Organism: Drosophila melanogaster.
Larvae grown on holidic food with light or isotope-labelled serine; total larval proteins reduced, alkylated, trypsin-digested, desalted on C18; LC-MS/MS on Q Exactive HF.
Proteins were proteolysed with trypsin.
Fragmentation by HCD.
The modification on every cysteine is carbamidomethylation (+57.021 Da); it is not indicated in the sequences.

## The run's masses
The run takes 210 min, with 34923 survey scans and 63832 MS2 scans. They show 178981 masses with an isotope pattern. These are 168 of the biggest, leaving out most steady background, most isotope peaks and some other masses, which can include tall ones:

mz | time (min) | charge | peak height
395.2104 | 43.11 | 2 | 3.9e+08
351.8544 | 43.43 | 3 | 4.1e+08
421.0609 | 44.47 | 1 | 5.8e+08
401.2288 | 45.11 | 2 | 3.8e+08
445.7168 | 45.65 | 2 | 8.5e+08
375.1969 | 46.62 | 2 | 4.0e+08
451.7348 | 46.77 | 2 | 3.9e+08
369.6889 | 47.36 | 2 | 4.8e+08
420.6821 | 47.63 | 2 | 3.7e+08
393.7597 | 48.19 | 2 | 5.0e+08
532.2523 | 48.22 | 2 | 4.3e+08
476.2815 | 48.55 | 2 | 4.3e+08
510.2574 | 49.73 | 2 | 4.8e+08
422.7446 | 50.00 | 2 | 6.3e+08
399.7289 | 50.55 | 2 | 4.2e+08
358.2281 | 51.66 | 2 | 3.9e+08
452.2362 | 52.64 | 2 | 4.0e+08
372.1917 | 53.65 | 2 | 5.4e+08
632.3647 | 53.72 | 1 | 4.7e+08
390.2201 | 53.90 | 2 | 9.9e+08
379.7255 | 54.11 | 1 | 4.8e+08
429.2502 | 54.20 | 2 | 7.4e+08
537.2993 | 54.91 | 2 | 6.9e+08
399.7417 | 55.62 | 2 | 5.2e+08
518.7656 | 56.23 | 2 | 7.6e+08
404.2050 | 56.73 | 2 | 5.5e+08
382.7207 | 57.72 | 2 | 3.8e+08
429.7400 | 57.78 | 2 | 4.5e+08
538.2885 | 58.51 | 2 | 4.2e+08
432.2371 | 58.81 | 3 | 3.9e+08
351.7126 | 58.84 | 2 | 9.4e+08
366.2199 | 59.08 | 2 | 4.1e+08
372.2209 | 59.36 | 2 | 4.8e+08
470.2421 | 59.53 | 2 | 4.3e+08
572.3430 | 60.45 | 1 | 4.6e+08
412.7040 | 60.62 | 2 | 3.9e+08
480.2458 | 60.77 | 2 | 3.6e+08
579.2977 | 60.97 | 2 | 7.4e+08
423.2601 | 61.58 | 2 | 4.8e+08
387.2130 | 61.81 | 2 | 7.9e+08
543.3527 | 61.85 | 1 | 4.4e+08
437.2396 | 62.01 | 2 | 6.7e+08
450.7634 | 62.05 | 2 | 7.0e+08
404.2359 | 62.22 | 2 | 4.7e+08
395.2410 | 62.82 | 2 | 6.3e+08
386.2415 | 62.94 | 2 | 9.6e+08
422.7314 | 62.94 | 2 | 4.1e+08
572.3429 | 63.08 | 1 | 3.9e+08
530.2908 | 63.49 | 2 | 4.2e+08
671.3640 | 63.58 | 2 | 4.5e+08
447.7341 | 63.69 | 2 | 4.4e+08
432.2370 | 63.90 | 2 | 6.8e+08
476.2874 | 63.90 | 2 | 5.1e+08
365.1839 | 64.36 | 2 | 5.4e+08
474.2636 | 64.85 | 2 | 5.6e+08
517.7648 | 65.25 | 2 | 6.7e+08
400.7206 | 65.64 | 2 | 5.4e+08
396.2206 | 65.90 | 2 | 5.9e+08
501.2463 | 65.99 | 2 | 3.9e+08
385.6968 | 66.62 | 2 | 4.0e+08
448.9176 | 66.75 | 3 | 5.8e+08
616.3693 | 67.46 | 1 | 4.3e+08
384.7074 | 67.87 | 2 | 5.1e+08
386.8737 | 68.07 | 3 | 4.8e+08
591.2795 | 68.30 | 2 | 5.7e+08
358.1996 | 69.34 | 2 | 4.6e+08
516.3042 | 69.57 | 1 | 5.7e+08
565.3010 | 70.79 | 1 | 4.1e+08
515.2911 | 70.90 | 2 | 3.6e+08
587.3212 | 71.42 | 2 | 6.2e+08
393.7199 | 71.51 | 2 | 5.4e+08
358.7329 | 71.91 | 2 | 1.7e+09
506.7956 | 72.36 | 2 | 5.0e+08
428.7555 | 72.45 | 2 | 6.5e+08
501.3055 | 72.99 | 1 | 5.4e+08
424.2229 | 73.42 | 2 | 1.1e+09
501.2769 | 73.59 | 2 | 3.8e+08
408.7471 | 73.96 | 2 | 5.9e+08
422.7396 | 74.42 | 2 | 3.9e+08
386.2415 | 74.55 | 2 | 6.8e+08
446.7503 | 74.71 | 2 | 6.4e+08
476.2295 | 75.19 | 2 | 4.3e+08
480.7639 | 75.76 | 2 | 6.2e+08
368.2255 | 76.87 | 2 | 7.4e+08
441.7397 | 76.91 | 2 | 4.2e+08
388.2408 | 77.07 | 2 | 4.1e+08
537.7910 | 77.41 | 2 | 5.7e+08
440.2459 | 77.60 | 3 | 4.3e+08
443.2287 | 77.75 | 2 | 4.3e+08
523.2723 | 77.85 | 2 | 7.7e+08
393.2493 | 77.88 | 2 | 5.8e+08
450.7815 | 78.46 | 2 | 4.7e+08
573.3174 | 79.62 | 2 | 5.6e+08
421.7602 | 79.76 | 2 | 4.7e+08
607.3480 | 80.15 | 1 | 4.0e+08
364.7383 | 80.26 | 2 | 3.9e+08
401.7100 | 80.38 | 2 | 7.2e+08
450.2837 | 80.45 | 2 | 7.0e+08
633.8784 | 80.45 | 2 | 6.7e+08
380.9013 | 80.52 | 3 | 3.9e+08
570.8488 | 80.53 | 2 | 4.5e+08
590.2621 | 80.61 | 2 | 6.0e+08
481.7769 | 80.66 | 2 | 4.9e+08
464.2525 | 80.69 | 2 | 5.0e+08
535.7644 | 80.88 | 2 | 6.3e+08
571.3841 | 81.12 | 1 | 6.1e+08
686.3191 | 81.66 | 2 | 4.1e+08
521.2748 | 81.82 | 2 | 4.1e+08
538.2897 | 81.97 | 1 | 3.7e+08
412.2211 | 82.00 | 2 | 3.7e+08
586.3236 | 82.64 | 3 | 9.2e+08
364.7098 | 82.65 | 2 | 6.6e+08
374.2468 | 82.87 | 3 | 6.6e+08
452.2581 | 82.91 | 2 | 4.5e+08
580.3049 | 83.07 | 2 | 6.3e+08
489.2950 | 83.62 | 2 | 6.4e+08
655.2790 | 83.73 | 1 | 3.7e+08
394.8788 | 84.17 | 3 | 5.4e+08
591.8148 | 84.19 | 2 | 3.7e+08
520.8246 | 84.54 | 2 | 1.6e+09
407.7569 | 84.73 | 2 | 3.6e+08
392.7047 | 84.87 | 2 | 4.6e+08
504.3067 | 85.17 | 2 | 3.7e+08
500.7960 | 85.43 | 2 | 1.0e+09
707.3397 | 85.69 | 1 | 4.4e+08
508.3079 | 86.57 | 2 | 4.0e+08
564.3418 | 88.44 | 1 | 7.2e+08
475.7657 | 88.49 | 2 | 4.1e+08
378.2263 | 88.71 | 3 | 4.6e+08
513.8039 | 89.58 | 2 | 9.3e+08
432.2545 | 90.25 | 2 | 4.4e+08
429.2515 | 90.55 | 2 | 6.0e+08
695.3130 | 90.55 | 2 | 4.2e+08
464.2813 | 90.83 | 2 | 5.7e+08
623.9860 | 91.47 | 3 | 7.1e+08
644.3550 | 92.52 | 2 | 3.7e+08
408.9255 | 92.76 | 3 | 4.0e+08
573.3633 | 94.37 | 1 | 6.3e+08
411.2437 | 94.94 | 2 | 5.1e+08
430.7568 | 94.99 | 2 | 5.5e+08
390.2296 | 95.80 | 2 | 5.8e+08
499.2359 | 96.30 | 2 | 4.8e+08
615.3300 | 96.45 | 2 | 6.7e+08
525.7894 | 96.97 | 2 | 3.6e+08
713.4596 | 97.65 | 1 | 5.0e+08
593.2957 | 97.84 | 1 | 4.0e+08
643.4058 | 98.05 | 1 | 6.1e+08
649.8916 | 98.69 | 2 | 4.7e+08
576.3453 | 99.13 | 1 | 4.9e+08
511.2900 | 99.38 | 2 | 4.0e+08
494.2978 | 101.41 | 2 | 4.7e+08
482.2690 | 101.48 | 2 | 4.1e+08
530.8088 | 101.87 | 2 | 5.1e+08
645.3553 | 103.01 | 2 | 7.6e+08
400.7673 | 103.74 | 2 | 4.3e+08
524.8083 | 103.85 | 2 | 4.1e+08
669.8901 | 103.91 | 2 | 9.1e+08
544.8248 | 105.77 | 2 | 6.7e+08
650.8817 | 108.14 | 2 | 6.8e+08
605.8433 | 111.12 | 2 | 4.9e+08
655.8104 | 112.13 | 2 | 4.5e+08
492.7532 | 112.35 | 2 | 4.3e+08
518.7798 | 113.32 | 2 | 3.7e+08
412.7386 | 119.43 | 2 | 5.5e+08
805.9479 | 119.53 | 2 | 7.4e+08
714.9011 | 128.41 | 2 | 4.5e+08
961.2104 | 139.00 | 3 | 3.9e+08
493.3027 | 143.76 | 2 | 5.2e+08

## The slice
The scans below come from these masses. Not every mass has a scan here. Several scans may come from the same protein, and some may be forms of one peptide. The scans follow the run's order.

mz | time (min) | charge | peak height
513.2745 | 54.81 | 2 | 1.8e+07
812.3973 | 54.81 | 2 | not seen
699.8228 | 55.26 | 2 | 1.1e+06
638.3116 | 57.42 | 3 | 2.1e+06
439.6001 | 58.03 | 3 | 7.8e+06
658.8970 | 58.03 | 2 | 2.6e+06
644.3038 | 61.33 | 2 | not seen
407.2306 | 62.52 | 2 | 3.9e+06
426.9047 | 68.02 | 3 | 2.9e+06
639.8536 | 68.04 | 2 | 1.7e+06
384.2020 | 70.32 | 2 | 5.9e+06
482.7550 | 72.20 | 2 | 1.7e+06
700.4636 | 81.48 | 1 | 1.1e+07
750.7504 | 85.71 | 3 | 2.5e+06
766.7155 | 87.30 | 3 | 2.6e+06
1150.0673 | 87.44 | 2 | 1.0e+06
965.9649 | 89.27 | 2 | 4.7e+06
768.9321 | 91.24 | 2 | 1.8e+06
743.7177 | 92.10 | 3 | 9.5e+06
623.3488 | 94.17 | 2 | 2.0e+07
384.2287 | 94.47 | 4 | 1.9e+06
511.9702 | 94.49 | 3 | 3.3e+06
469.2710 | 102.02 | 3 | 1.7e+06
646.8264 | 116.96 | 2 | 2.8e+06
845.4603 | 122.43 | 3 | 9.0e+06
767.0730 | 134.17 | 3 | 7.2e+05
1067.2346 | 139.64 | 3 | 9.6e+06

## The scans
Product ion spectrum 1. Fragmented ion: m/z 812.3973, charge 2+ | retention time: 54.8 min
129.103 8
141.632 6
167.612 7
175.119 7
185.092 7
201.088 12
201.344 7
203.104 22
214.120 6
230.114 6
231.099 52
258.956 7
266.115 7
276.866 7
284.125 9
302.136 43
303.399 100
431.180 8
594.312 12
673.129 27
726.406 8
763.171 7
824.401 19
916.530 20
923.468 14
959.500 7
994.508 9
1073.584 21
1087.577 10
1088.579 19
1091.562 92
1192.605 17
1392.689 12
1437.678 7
Proposed sequence: not identified

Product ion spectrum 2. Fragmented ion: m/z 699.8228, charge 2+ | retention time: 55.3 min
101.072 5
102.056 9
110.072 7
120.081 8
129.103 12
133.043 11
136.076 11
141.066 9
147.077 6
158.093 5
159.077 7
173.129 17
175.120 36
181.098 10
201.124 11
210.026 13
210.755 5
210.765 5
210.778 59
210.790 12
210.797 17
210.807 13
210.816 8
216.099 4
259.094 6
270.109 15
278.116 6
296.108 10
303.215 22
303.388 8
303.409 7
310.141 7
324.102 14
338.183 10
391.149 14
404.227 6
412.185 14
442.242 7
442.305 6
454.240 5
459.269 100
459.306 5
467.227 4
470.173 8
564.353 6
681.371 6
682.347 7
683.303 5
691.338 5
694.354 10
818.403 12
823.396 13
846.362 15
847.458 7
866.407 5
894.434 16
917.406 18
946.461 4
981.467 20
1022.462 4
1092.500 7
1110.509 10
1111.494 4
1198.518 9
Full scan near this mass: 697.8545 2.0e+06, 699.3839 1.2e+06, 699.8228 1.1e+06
Proposed sequence: TVSGHAYTDEYR
Match confidence: 0.99
From: Probable maleylacetoacetate isomerase 1 (GstZ1, Q9VHD3)
Fragment matches:
ion	m/z
immonium E	102.056
immonium H	110.072
immonium Y	136.076
y1-NH3	158.093
a2	173.129
y1	175.120
b2	201.124
y2	338.183
y3	467.227
y5	683.303
y6	846.362
y7	917.406
y9	1111.494
y10	1198.518

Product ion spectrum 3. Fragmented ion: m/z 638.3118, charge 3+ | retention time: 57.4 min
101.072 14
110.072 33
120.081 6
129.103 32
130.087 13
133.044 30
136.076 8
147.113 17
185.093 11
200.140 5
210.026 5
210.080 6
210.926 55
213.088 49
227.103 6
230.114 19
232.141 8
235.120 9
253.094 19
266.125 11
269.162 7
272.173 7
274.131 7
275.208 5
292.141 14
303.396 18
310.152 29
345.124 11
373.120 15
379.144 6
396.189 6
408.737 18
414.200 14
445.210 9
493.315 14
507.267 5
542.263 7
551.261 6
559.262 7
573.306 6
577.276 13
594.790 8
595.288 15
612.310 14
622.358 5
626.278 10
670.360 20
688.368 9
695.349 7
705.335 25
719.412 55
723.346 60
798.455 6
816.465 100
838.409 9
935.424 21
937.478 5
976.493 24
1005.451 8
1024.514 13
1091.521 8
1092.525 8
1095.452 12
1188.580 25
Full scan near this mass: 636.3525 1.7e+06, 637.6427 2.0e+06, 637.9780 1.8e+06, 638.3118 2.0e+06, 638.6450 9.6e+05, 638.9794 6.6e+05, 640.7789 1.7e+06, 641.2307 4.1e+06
Proposed sequence: ATHPSTQPDCPPEFAKK as its M+2 isotope
Match confidence: 0.99
From: Probable maleylacetoacetate isomerase 1 (GstZ1, Q9VHD3)
Fragment matches:
ion	m/z
immonium Q	101.072
immonium H	110.072
immonium F	120.081
y1-H2O	129.103
y1-NH3	130.087
immonium C(cam)	133.044
y1	147.113
int PS	185.093
int AK	200.140
int PD	213.088
int PE	227.103
int TQ	230.114
int HP	235.120
y2	275.208
b3-H2O	292.141
b3	310.152
int PDC	373.120
y7 2+	408.737
int PSTQ	414.200
int PEFA	445.210
y4	493.315
int PPEFA	542.263
int PEFAK	573.306
b6-H2O	577.276
y10 2+	594.790
b6	595.288
y5	622.358
int PSTQPD	626.278
int PPEFAK	670.360
a7	695.349
b7-H2O	705.335
y6	719.412
b7	723.346
y7-H2O	798.455
y7	816.465
b9	935.424
y8	976.493
y9	1091.521
y9 isotope	1092.525
b10	1095.452
y10	1188.580

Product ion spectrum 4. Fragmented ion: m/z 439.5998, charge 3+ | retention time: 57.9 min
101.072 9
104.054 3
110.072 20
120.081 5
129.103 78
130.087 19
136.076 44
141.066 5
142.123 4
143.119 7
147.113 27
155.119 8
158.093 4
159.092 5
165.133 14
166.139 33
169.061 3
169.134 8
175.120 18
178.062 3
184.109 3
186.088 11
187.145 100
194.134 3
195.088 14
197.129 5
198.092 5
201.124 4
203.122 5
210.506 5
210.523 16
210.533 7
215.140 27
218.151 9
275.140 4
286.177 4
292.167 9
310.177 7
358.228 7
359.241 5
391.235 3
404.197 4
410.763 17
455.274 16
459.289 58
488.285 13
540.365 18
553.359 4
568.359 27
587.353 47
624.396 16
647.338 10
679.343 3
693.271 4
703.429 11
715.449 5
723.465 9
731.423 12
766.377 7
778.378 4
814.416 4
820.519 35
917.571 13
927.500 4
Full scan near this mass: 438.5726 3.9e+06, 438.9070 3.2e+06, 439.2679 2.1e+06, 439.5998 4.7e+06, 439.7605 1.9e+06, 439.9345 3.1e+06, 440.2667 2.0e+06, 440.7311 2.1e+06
Proposed sequence: TLANPPVAIHKR
Match confidence: 0.99
From: Large ribosomal subunit protein mL41 (mRpL41, Q7JZM8)
Fragment matches:
ion	m/z
immonium H	110.072
y1-NH3	158.093
y1	175.120
a2	187.145
b2-H2O	197.129
b2	215.140
b3	286.177
y7 2+	410.763
y8 2+	459.289
y4	553.359
y5	624.396
y6	723.465
y7	820.519
y8	917.571

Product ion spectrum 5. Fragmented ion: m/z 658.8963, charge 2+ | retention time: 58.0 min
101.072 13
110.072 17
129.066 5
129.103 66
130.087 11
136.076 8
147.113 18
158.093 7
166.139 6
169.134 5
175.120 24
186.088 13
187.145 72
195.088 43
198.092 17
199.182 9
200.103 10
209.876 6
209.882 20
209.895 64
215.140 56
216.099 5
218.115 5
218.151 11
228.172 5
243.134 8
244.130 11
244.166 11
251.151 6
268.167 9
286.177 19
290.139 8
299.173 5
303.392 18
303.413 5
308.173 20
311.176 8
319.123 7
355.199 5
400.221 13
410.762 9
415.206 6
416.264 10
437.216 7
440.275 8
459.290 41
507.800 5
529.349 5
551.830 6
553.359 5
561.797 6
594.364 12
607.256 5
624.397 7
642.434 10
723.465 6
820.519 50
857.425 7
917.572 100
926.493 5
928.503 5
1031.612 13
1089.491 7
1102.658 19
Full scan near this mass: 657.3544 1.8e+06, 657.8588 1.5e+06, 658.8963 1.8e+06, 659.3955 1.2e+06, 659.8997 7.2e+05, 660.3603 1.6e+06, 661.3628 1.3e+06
The same neutral mass as scan 4, at another charge and at about the same time. Shared peaks include that scan's y1, y4, y5, y6, y7, y7 2+, y8 and y8 2+.
Proposed sequence: TLANPPVAIHKR
Match confidence: 0.99
From: Large ribosomal subunit protein mL41 (mRpL41, Q7JZM8)
Fragment matches:
ion	m/z
immonium H	110.072
y1-NH3	158.093
y1	175.120
int AN	186.088
a2	187.145
b2	215.140
int IH	251.151
b3-H2O	268.167
b3	286.177
int LAN	299.173
b4	400.221
y7 2+	410.762
y3	440.275
y8 2+	459.290
y10 2+	551.830
y4	553.359
y5	624.397
y6	723.465
y7	820.519
y8	917.572
y9	1031.612
y10	1102.658

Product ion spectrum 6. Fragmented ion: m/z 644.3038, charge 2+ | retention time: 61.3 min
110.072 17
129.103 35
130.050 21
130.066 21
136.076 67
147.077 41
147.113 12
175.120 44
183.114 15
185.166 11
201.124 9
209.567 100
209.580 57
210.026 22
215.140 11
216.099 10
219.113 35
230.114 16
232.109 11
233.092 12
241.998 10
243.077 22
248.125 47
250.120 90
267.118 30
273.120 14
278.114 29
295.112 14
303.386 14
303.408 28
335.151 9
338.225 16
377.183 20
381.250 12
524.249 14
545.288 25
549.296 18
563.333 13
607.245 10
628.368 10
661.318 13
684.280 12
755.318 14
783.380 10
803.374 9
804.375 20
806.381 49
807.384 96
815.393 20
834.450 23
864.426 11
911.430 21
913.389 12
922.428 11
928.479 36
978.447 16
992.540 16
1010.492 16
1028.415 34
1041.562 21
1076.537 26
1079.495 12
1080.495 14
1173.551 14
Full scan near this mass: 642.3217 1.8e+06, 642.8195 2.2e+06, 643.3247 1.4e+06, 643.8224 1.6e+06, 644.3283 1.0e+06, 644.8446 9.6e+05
Proposed sequence: NYVEEQQHLQ
Match confidence: 0.45
From: Ubiquinol-cytochrome c reductase complex assembly factor 5 (sloth1, Q9W3T5), if the peptide is right
Fragment matches:
ion	m/z
immonium H	110.072
y1-NH3	130.050
immonium Y	136.076
y1	147.077
a2	250.120
b2	278.114
b3	377.183
y7	911.430
y8	1010.492
y9	1173.551

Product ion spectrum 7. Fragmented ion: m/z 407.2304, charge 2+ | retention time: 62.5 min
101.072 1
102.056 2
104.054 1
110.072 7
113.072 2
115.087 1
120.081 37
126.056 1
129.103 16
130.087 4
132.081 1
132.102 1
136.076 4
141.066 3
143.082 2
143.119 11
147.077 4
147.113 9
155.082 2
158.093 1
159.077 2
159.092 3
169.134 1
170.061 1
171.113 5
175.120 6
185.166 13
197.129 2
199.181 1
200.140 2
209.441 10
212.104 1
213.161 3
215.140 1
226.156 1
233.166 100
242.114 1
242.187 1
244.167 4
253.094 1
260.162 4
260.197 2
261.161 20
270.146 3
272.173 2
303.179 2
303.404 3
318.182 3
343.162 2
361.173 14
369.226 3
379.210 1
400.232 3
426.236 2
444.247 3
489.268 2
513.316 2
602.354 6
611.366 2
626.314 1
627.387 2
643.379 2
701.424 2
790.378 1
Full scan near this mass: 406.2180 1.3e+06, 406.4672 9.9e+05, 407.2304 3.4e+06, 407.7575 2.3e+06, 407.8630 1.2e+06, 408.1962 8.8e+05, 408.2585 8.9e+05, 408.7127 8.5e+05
Proposed sequence: ADGVNLPK
Match confidence: 0.65
From: Ergic53, isoform A (ergic53, Q9V3A8), if the peptide is right
Fragment matches:
ion	m/z
y1-H2O	129.103
y1-NH3	130.087
y1	147.113
a2	159.077
y2-H2O	226.156
y2	244.167
b4	343.162
y6	627.387

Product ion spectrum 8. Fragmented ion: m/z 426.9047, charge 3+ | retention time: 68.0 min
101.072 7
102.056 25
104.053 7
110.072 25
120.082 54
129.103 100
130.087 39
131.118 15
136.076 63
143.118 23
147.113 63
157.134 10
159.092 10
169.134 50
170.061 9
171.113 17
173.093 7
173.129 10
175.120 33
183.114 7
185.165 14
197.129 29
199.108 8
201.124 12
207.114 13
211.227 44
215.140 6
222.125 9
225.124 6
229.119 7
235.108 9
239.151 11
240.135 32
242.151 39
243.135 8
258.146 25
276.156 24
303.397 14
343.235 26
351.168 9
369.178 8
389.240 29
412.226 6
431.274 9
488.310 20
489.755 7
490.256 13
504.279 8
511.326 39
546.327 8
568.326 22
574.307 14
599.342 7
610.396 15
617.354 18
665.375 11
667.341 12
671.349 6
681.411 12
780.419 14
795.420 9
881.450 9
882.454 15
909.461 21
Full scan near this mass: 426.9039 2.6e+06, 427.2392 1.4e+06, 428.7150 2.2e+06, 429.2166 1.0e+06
Proposed sequence: LQKEYEVLEK
Match confidence: 0.99
From: Tubulin-specific chaperone A (Tbca, Q9V9U7)
Fragment matches:
ion	m/z
immonium Q	101.072
immonium E	102.056
y1-H2O	129.103
y1-NH3	130.087
immonium Y	136.076
y1	147.113
b2-NH3	225.124
b2	242.151
y2-H2O	258.146
y2	276.156
y3	389.240
y4	488.310
y9-H2O 2+	574.307
y5-H2O	599.342
y5	617.354
y6	780.419
y7	909.461

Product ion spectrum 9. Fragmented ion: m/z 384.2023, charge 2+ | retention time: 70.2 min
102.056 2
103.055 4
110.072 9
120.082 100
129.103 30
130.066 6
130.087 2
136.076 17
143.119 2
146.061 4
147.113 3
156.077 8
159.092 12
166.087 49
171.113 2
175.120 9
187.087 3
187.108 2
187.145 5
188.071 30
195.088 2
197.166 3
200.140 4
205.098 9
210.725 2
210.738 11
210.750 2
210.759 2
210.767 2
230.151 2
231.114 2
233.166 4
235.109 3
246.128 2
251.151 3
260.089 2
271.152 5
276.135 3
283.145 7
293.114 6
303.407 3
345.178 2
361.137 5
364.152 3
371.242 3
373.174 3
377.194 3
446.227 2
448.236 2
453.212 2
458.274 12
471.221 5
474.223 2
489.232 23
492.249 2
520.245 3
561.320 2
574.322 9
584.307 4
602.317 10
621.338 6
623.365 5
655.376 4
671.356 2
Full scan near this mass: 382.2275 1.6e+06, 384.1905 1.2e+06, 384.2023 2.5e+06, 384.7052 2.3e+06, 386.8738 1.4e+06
Proposed sequence: no confident match

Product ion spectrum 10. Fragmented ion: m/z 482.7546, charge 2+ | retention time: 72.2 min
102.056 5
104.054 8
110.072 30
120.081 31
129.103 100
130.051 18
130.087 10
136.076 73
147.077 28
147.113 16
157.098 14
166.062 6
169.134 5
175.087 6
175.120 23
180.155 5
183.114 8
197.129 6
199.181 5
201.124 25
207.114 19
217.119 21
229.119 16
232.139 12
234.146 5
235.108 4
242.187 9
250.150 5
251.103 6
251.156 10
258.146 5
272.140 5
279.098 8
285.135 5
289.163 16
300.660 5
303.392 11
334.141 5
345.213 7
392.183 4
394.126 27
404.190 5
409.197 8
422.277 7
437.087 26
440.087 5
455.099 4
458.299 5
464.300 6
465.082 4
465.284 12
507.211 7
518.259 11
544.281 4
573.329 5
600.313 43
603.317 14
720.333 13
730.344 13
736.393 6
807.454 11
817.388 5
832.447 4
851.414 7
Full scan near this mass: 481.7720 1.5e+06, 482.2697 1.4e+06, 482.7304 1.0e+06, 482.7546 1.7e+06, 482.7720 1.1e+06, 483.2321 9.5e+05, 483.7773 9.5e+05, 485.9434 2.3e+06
Proposed sequence: IDYDIKPT
Match confidence: 0.90
From: Probable maleylacetoacetate isomerase 1 (GstZ1, Q9VHD3)
Fragment matches:
ion	m/z
y1-H2O	102.056
immonium Y	136.076
a2	201.124
y2	217.119
b2	229.119
y3	345.213
b3	392.183
int DYD	394.126
y4	458.299
b4	507.211
y5	573.329
y6	736.393
y7	851.414

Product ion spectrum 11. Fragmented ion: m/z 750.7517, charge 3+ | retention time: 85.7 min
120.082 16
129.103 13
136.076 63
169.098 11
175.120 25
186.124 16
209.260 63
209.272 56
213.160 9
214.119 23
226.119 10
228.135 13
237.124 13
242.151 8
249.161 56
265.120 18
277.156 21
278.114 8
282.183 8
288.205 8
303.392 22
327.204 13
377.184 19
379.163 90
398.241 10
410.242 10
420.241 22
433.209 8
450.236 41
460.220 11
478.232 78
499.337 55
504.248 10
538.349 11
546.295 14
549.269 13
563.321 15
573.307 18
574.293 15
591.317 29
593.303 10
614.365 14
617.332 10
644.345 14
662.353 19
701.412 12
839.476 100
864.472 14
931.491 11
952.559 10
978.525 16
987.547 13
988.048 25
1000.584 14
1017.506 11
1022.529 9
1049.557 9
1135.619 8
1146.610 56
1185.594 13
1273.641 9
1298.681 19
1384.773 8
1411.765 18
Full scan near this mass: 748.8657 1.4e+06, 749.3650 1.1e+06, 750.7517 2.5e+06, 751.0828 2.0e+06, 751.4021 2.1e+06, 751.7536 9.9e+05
Proposed sequence: YLEETRPQPALLPQDPVKR
Match confidence: 0.90
From: Probable maleylacetoacetate isomerase 1 (GstZ1, Q9VHD3)
Fragment matches:
ion	m/z
immonium Y	136.076
y1	175.120
a2	249.161
b2	277.156
int PAL	282.183
int QPAL	410.242
y7 2+	420.241
y4	499.337
b9-NH3 2+	549.269
b10 2+	593.303
y5	614.365
y7	839.476
y8	952.559
y17 2+	987.547
y17 2+ isotope	988.048
b8	1017.506
b10	1185.594
b11	1298.681
b12	1411.765

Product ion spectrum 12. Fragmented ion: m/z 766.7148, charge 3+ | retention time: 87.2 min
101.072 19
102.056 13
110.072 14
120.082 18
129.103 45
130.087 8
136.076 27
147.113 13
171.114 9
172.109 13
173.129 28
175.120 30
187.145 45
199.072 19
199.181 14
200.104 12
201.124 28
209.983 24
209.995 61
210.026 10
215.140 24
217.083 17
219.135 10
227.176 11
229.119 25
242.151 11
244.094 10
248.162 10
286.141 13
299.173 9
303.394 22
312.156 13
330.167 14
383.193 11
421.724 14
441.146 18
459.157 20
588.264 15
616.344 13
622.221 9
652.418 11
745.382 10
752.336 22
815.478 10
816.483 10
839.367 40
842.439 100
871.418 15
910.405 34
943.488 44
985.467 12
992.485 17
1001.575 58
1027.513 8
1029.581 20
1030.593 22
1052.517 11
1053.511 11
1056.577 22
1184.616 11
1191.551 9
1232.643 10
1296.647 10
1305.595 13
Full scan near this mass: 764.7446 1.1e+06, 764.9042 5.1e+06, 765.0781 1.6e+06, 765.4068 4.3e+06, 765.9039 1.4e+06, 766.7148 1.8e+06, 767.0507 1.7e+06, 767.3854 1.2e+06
Proposed sequence: DGSAKEPSVNEQLTPEEALQR
Match confidence: 0.98
From: Large ribosomal subunit protein mL41 (mRpL41, Q7JZM8)
Fragment matches:
ion	m/z
immonium Q	101.072
immonium E	102.056
y1	175.120
y7 2+	421.724
b6	588.264
y5	616.344
y6	745.382
y7	842.439
b9	871.418
y8	943.488
b10	985.467
b20-H2O 2+	1053.511
y9	1056.577
y11-NH3	1296.647

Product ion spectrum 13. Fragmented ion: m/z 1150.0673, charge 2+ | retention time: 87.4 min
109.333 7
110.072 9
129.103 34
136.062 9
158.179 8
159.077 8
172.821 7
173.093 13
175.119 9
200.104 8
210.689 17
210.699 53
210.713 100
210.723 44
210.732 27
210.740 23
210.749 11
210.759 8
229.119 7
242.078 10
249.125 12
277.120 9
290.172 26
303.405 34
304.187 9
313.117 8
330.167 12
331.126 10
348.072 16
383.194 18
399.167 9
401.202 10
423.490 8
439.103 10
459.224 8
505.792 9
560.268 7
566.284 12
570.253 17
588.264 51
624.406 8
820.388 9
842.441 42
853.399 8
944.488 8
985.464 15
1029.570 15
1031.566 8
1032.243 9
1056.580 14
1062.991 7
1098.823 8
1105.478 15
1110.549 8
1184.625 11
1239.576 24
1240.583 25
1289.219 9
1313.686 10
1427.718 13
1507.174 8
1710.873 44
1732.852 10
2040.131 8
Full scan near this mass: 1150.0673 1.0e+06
Proposed sequence: DGSAKEPSVNEQLTPEEALQR as its M+1 isotope
Match confidence: 0.90
From: Large ribosomal subunit protein mL41 (mRpL41, Q7JZM8)
Fragment matches:
ion	m/z
y1	175.119
b3-H2O	242.078
b4-H2O	313.117
b4	331.126
b5	459.224
a6	560.268
b6-H2O	570.253
b6	588.264
y7	842.441
b10	985.464
y9	1056.580
y10	1184.625
y11	1313.686
y12	1427.718
y15	1710.873

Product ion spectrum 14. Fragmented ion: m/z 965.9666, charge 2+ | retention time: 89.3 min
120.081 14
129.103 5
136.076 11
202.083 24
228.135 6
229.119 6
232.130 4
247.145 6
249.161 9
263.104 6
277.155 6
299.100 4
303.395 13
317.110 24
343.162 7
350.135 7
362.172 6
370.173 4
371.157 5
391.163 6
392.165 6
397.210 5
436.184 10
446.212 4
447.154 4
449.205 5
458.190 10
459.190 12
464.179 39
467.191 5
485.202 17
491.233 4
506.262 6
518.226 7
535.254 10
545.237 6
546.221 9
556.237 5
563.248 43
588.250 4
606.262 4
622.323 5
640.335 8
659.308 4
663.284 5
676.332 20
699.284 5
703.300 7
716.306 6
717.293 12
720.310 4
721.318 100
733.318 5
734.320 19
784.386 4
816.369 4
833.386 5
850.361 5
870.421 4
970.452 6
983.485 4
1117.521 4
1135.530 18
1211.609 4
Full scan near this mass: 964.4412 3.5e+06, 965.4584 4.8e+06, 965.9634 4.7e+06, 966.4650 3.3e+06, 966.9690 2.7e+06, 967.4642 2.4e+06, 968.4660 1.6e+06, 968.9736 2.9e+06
Proposed sequence: YLADEQDLIETDSYKK
Match confidence: 0.90
From: Tubulin-specific chaperone A (Tbca, Q9V9U7)
Fragment matches:
ion	m/z
y1-H2O	129.103
immonium Y	136.076
a2	249.161
b2	277.155
y5-H2O	622.323
y5	640.335
b6-NH3	703.300
b6	720.310
y7	870.421
y8	983.485
y10	1211.609

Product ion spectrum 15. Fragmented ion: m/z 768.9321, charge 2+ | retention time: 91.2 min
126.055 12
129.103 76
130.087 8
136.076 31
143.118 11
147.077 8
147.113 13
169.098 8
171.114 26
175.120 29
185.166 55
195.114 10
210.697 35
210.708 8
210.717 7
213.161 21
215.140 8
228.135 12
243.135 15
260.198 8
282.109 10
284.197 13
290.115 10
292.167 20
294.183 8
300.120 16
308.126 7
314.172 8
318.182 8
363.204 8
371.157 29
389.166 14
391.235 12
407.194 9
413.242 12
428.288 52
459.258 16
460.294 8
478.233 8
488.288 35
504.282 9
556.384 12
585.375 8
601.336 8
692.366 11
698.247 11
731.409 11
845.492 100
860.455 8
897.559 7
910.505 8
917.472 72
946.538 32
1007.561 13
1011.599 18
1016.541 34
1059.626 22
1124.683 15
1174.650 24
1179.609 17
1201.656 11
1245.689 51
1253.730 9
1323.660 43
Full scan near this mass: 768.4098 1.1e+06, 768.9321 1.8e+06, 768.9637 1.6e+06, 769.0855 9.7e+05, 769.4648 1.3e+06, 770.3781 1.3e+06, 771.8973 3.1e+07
Proposed sequence: YKADLTPYPTIVR
Match confidence: 0.90
From: Probable maleylacetoacetate isomerase 1 (GstZ1, Q9VHD3)
Fragment matches:
ion	m/z
immonium Y	136.076
y1	175.120
b2	292.167
b3	363.204
b4	478.233
y5	585.375
b6	692.366
y6-NH3	731.409
y7	845.492
y8	946.538
y9	1059.626
y10	1174.650
y11	1245.689
Probable co-eluting peptide: VIGSYVGENTELVR [z=2] - b2 213.161, y7 860.455, y8 917.472, y9 1016.541, y10 1179.609, y12 1323.660

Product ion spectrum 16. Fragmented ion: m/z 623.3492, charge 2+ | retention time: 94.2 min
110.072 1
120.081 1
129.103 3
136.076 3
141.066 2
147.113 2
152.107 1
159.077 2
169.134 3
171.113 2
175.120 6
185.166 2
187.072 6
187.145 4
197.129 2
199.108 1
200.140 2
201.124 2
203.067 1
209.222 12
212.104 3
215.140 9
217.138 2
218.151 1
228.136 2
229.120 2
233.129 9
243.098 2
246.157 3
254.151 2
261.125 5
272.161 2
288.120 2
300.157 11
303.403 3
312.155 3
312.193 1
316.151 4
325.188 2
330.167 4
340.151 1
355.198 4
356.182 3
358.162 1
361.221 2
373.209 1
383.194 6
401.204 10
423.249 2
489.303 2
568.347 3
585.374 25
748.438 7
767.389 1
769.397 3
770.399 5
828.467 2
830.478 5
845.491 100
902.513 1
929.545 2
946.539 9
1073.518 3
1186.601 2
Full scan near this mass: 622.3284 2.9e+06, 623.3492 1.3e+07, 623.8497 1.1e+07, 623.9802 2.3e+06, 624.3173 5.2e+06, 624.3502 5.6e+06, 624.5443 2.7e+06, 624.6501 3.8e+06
Compared with scan 15, the neutral mass is about 291.17 Da lighter. Shared peaks include that scan's y1, y5, y7 and y8. Moved by the same mass: that scan's b4 to 187.072 (b2 here), b6 to 401.204 (b4 here).
Proposed sequence: ADLTPYPTIVR
Match confidence: 0.99
From: Probable maleylacetoacetate isomerase 1 (GstZ1, Q9VHD3)
Fragment matches:
ion	m/z
immonium Y	136.076
a2	159.077
int TP-CO	171.113
y1	175.120
b2	187.072
int LT-CO	187.145
int LT-H2O	197.129
int TP	199.108
int DL-CO	201.124
int LT	215.140
int DL	229.120
int PY-CO	233.129
int PY	261.125
a3	272.161
b3	300.157
int DLT-H2O	312.155
int LTP	312.193
int DLT	330.167
a4	373.209
b4-H2O	383.194
b4	401.204
y7 2+	423.249
y5-NH3	568.347
y5	585.374
y6	748.438
y7-NH3	828.467
y7	845.491
y8	946.539

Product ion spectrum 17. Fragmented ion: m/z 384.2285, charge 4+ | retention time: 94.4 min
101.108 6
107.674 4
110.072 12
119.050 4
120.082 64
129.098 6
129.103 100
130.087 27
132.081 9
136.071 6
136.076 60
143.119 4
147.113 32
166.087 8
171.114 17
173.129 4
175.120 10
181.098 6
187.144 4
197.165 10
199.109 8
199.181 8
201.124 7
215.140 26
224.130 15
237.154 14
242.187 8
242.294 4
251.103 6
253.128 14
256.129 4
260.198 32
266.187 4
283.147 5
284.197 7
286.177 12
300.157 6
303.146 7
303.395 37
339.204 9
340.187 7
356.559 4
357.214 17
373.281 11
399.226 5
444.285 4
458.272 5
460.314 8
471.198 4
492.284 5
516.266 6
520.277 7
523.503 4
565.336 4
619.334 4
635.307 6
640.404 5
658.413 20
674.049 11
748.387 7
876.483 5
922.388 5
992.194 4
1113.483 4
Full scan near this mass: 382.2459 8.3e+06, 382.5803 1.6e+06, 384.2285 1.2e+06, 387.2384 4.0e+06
Proposed sequence: KIDYDIKPTSLLK
Match confidence: 0.99
From: Probable maleylacetoacetate isomerase 1 (GstZ1, Q9VHD3)
Fragment matches:
ion	m/z
a1	101.108
y1-H2O	129.103
y1-NH3	130.087
immonium Y	136.076
y1	147.113
y3 2+	187.144
b2	242.187
y2	260.198
b3-H2O	339.204
b3-NH3	340.187
b3	357.214
y3	373.281
int PTSL	399.226
y4	460.314
a4	492.284
b4	520.277
b5	635.307
y6-H2O	640.404
y6	658.413
b6	748.387
b7	876.483

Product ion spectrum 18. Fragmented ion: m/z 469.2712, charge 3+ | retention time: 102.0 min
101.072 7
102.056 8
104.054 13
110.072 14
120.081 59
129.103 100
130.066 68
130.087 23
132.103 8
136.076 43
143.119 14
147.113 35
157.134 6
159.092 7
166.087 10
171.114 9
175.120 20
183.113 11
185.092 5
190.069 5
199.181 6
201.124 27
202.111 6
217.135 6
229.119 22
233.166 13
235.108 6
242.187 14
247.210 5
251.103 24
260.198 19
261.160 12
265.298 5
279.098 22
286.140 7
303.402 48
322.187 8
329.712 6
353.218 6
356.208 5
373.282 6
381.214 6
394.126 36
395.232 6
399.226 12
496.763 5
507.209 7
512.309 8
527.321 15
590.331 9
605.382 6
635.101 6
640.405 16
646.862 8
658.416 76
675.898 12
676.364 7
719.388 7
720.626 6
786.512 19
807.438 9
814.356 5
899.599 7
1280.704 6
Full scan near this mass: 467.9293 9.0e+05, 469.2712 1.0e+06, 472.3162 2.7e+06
Compared with scan 17, this peptide measures about 128.09 Da lighter. The peaks in common include scan 17's y1, y2, y3 and y6. Shifted by that mass: that scan's b3 to 229.119 (b2 here), b5 to 507.209 (b4 here).
Proposed sequence: IDYDIKPTSLLK
Match confidence: 0.99
From: Probable maleylacetoacetate isomerase 1 (GstZ1, Q9VHD3)
Fragment matches:
ion	m/z
y1-H2O	129.103
y1-NH3	130.087
immonium Y	136.076
y1	147.113
a2	201.124
b2	229.119
y2-H2O	242.187
y2	260.198
int PTS	286.140
y6 2+	329.712
y3	373.282
int DYD	394.126
int PTSL	399.226
b4	507.209
int PTSLL	512.309
y6-H2O	640.405
y11 2+	646.862
y6	658.416
y7	786.512
y8	899.599

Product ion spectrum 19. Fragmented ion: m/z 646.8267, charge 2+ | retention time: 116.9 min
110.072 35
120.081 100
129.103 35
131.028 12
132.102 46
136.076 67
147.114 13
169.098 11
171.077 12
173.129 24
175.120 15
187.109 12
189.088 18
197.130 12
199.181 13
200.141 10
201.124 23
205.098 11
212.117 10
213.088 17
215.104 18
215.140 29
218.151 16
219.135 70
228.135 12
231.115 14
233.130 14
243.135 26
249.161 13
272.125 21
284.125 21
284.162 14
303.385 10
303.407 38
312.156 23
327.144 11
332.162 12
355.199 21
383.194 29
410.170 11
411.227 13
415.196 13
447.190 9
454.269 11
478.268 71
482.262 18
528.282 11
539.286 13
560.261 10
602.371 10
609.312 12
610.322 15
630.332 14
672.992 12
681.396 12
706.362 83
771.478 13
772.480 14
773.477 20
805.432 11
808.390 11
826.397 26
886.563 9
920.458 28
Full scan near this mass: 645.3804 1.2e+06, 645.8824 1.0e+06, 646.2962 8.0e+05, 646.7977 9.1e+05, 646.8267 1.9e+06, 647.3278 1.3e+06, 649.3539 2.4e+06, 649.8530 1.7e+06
Proposed sequence: APDVVQSEFTSL
Match confidence: 0.99
From: Large ribosomal subunit protein mL41 (mRpL41, Q7JZM8)
Fragment matches:
ion	m/z
immonium F	120.081
y1	132.102
b2	169.098
y2-H2O	201.124
y2	219.135
b3	284.125
int PDV	312.156
a4	355.199
b4	383.194
int PDVV	411.227
a5	454.269
b5	482.262
int PDVVQ	539.286
b6	610.322
b8-H2O	808.390
b8	826.397

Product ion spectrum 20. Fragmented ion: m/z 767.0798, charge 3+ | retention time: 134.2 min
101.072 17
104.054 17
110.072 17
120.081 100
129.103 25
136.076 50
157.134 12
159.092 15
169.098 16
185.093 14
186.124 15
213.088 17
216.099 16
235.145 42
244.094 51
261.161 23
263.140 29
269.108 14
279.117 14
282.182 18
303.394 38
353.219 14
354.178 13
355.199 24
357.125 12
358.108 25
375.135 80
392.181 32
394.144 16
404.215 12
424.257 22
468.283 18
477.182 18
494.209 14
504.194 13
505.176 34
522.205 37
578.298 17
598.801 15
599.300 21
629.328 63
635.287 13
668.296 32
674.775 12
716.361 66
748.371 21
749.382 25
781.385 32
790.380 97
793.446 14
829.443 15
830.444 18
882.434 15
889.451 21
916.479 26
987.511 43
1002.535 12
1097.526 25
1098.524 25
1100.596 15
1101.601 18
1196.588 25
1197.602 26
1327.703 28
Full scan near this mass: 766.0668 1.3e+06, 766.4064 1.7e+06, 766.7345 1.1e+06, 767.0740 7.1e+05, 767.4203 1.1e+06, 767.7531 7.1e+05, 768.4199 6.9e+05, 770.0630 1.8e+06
Proposed sequence: YVEIPEKIPDIIVPDLTGCK
Match confidence: 0.90
From: Large ribosomal subunit protein mL41 (mRpL41, Q7JZM8)
Fragment matches:
ion	m/z
y1-H2O	129.103
immonium Y	136.076
a2	235.145
b2	263.140
b3	392.181
y5	578.298
y7	790.380
y8	889.451
y9	1002.535
y12	1327.703

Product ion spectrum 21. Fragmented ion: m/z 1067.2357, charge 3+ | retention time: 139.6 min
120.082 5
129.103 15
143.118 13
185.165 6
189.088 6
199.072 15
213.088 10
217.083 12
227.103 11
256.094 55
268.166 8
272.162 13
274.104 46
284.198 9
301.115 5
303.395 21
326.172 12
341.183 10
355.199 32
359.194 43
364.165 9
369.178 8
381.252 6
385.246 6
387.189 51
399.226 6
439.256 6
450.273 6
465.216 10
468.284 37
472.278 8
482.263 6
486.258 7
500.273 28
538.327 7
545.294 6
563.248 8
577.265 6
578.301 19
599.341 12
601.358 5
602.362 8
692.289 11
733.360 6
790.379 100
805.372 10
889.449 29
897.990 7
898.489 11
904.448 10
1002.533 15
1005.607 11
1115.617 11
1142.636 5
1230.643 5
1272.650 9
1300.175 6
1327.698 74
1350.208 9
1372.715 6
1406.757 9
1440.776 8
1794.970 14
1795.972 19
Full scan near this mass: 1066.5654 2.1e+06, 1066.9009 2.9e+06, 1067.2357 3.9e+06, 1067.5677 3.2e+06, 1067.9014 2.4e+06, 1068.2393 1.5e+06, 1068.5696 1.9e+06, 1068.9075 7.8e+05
Proposed sequence: DTGILVDGQYVEIPEKIPDIIVPDLTGCK as its M+2 isotope
Match confidence: 0.99
From: Large ribosomal subunit protein mL41 (mRpL41, Q7JZM8)
Fragment matches:
ion	m/z
y1-H2O	129.103
a2	189.088
b2-H2O	199.072
int PD	213.088
b2	217.083
int PE	227.103
b3-H2O	256.094
int TGI	272.162
b3	274.104
int GIL	284.198
int DGQ	301.115
int IPD	326.172
int PEK	355.199
a4	359.194
y3	364.165
b4-H2O	369.178
int TGIL	385.246
b4	387.189
int VEIP	439.256
y4	465.216
int IPEK	468.284
a5	472.278
b5-H2O	482.263
b5	500.273
int PDIIV	538.327
y5	578.301
b6	599.341
y7	790.379
y8	889.449
y16 2+	897.990
y16 2+ isotope	898.489
y9	1002.533
y10	1115.617
y11	1230.643
y23 2+	1300.175
y12	1327.698
y13	1440.776
y16	1794.970
y16 isotope	1795.972

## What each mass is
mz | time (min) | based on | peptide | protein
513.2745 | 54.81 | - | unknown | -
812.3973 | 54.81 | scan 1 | unknown | -
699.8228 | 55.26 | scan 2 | TVSGHAYTDEYR | GstZ1
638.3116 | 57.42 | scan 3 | ATHPSTQPDCPPEFAKK as its M+2 isotope | GstZ1
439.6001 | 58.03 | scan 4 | TLANPPVAIHKR | mRpL41
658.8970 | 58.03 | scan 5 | TLANPPVAIHKR | mRpL41
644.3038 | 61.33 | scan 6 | NYVEEQQHLQ (only a guess) | sloth1, if the peptide is right
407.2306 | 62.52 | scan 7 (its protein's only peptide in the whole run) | ADGVNLPK (uncertain) | ergic53, if the peptide is right (rests on one peptide)
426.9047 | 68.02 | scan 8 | LQKEYEVLEK | Tbca
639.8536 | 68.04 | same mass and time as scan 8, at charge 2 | LQKEYEVLEK | Tbca
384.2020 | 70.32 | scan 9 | unknown | -
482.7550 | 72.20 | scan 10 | IDYDIKPT | GstZ1
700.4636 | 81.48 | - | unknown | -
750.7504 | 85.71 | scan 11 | YLEETRPQPALLPQDPVKR | GstZ1
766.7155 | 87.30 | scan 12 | DGSAKEPSVNEQLTPEEALQR | mRpL41
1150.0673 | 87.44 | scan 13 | DGSAKEPSVNEQLTPEEALQR as its M+1 isotope | mRpL41
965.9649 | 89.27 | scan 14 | YLADEQDLIETDSYKK | Tbca
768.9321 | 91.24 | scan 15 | YKADLTPYPTIVR | GstZ1
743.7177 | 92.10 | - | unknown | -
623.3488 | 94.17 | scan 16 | ADLTPYPTIVR | GstZ1
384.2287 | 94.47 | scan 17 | KIDYDIKPTSLLK | GstZ1
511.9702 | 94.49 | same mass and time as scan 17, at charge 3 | KIDYDIKPTSLLK | GstZ1
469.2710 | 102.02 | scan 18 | IDYDIKPTSLLK | GstZ1
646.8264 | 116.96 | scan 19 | APDVVQSEFTSL | mRpL41
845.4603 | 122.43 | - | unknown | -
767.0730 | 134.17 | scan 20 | YVEIPEKIPDIIVPDLTGCK | mRpL41
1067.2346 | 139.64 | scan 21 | DTGILVDGQYVEIPEKIPDIIVPDLTGCK as its M+2 isotope | mRpL41

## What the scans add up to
- Scans 2, 3, 10, 11, 15, 16, 17 and 18: 8 peptides of Probable maleylacetoacetate isomerase 1 (GstZ1, Q9VHD3). These scans cover residues 56-80, 107-125, 205-217 and 230-246 of its 246 residues.
- Scans 4, 5, 12, 13, 19, 20 and 21: 5 peptides of Large ribosomal subunit protein mL41 (mRpL41, Q7JZM8). These scans cover residues 51-62, 66-94, 103-114 and 137-157 of its 166 residues.
- Scans 8 and 14: 2 peptides of Tubulin-specific chaperone A (Tbca, Q9V9U7). These scans cover residues 71-96 of its 110 residues.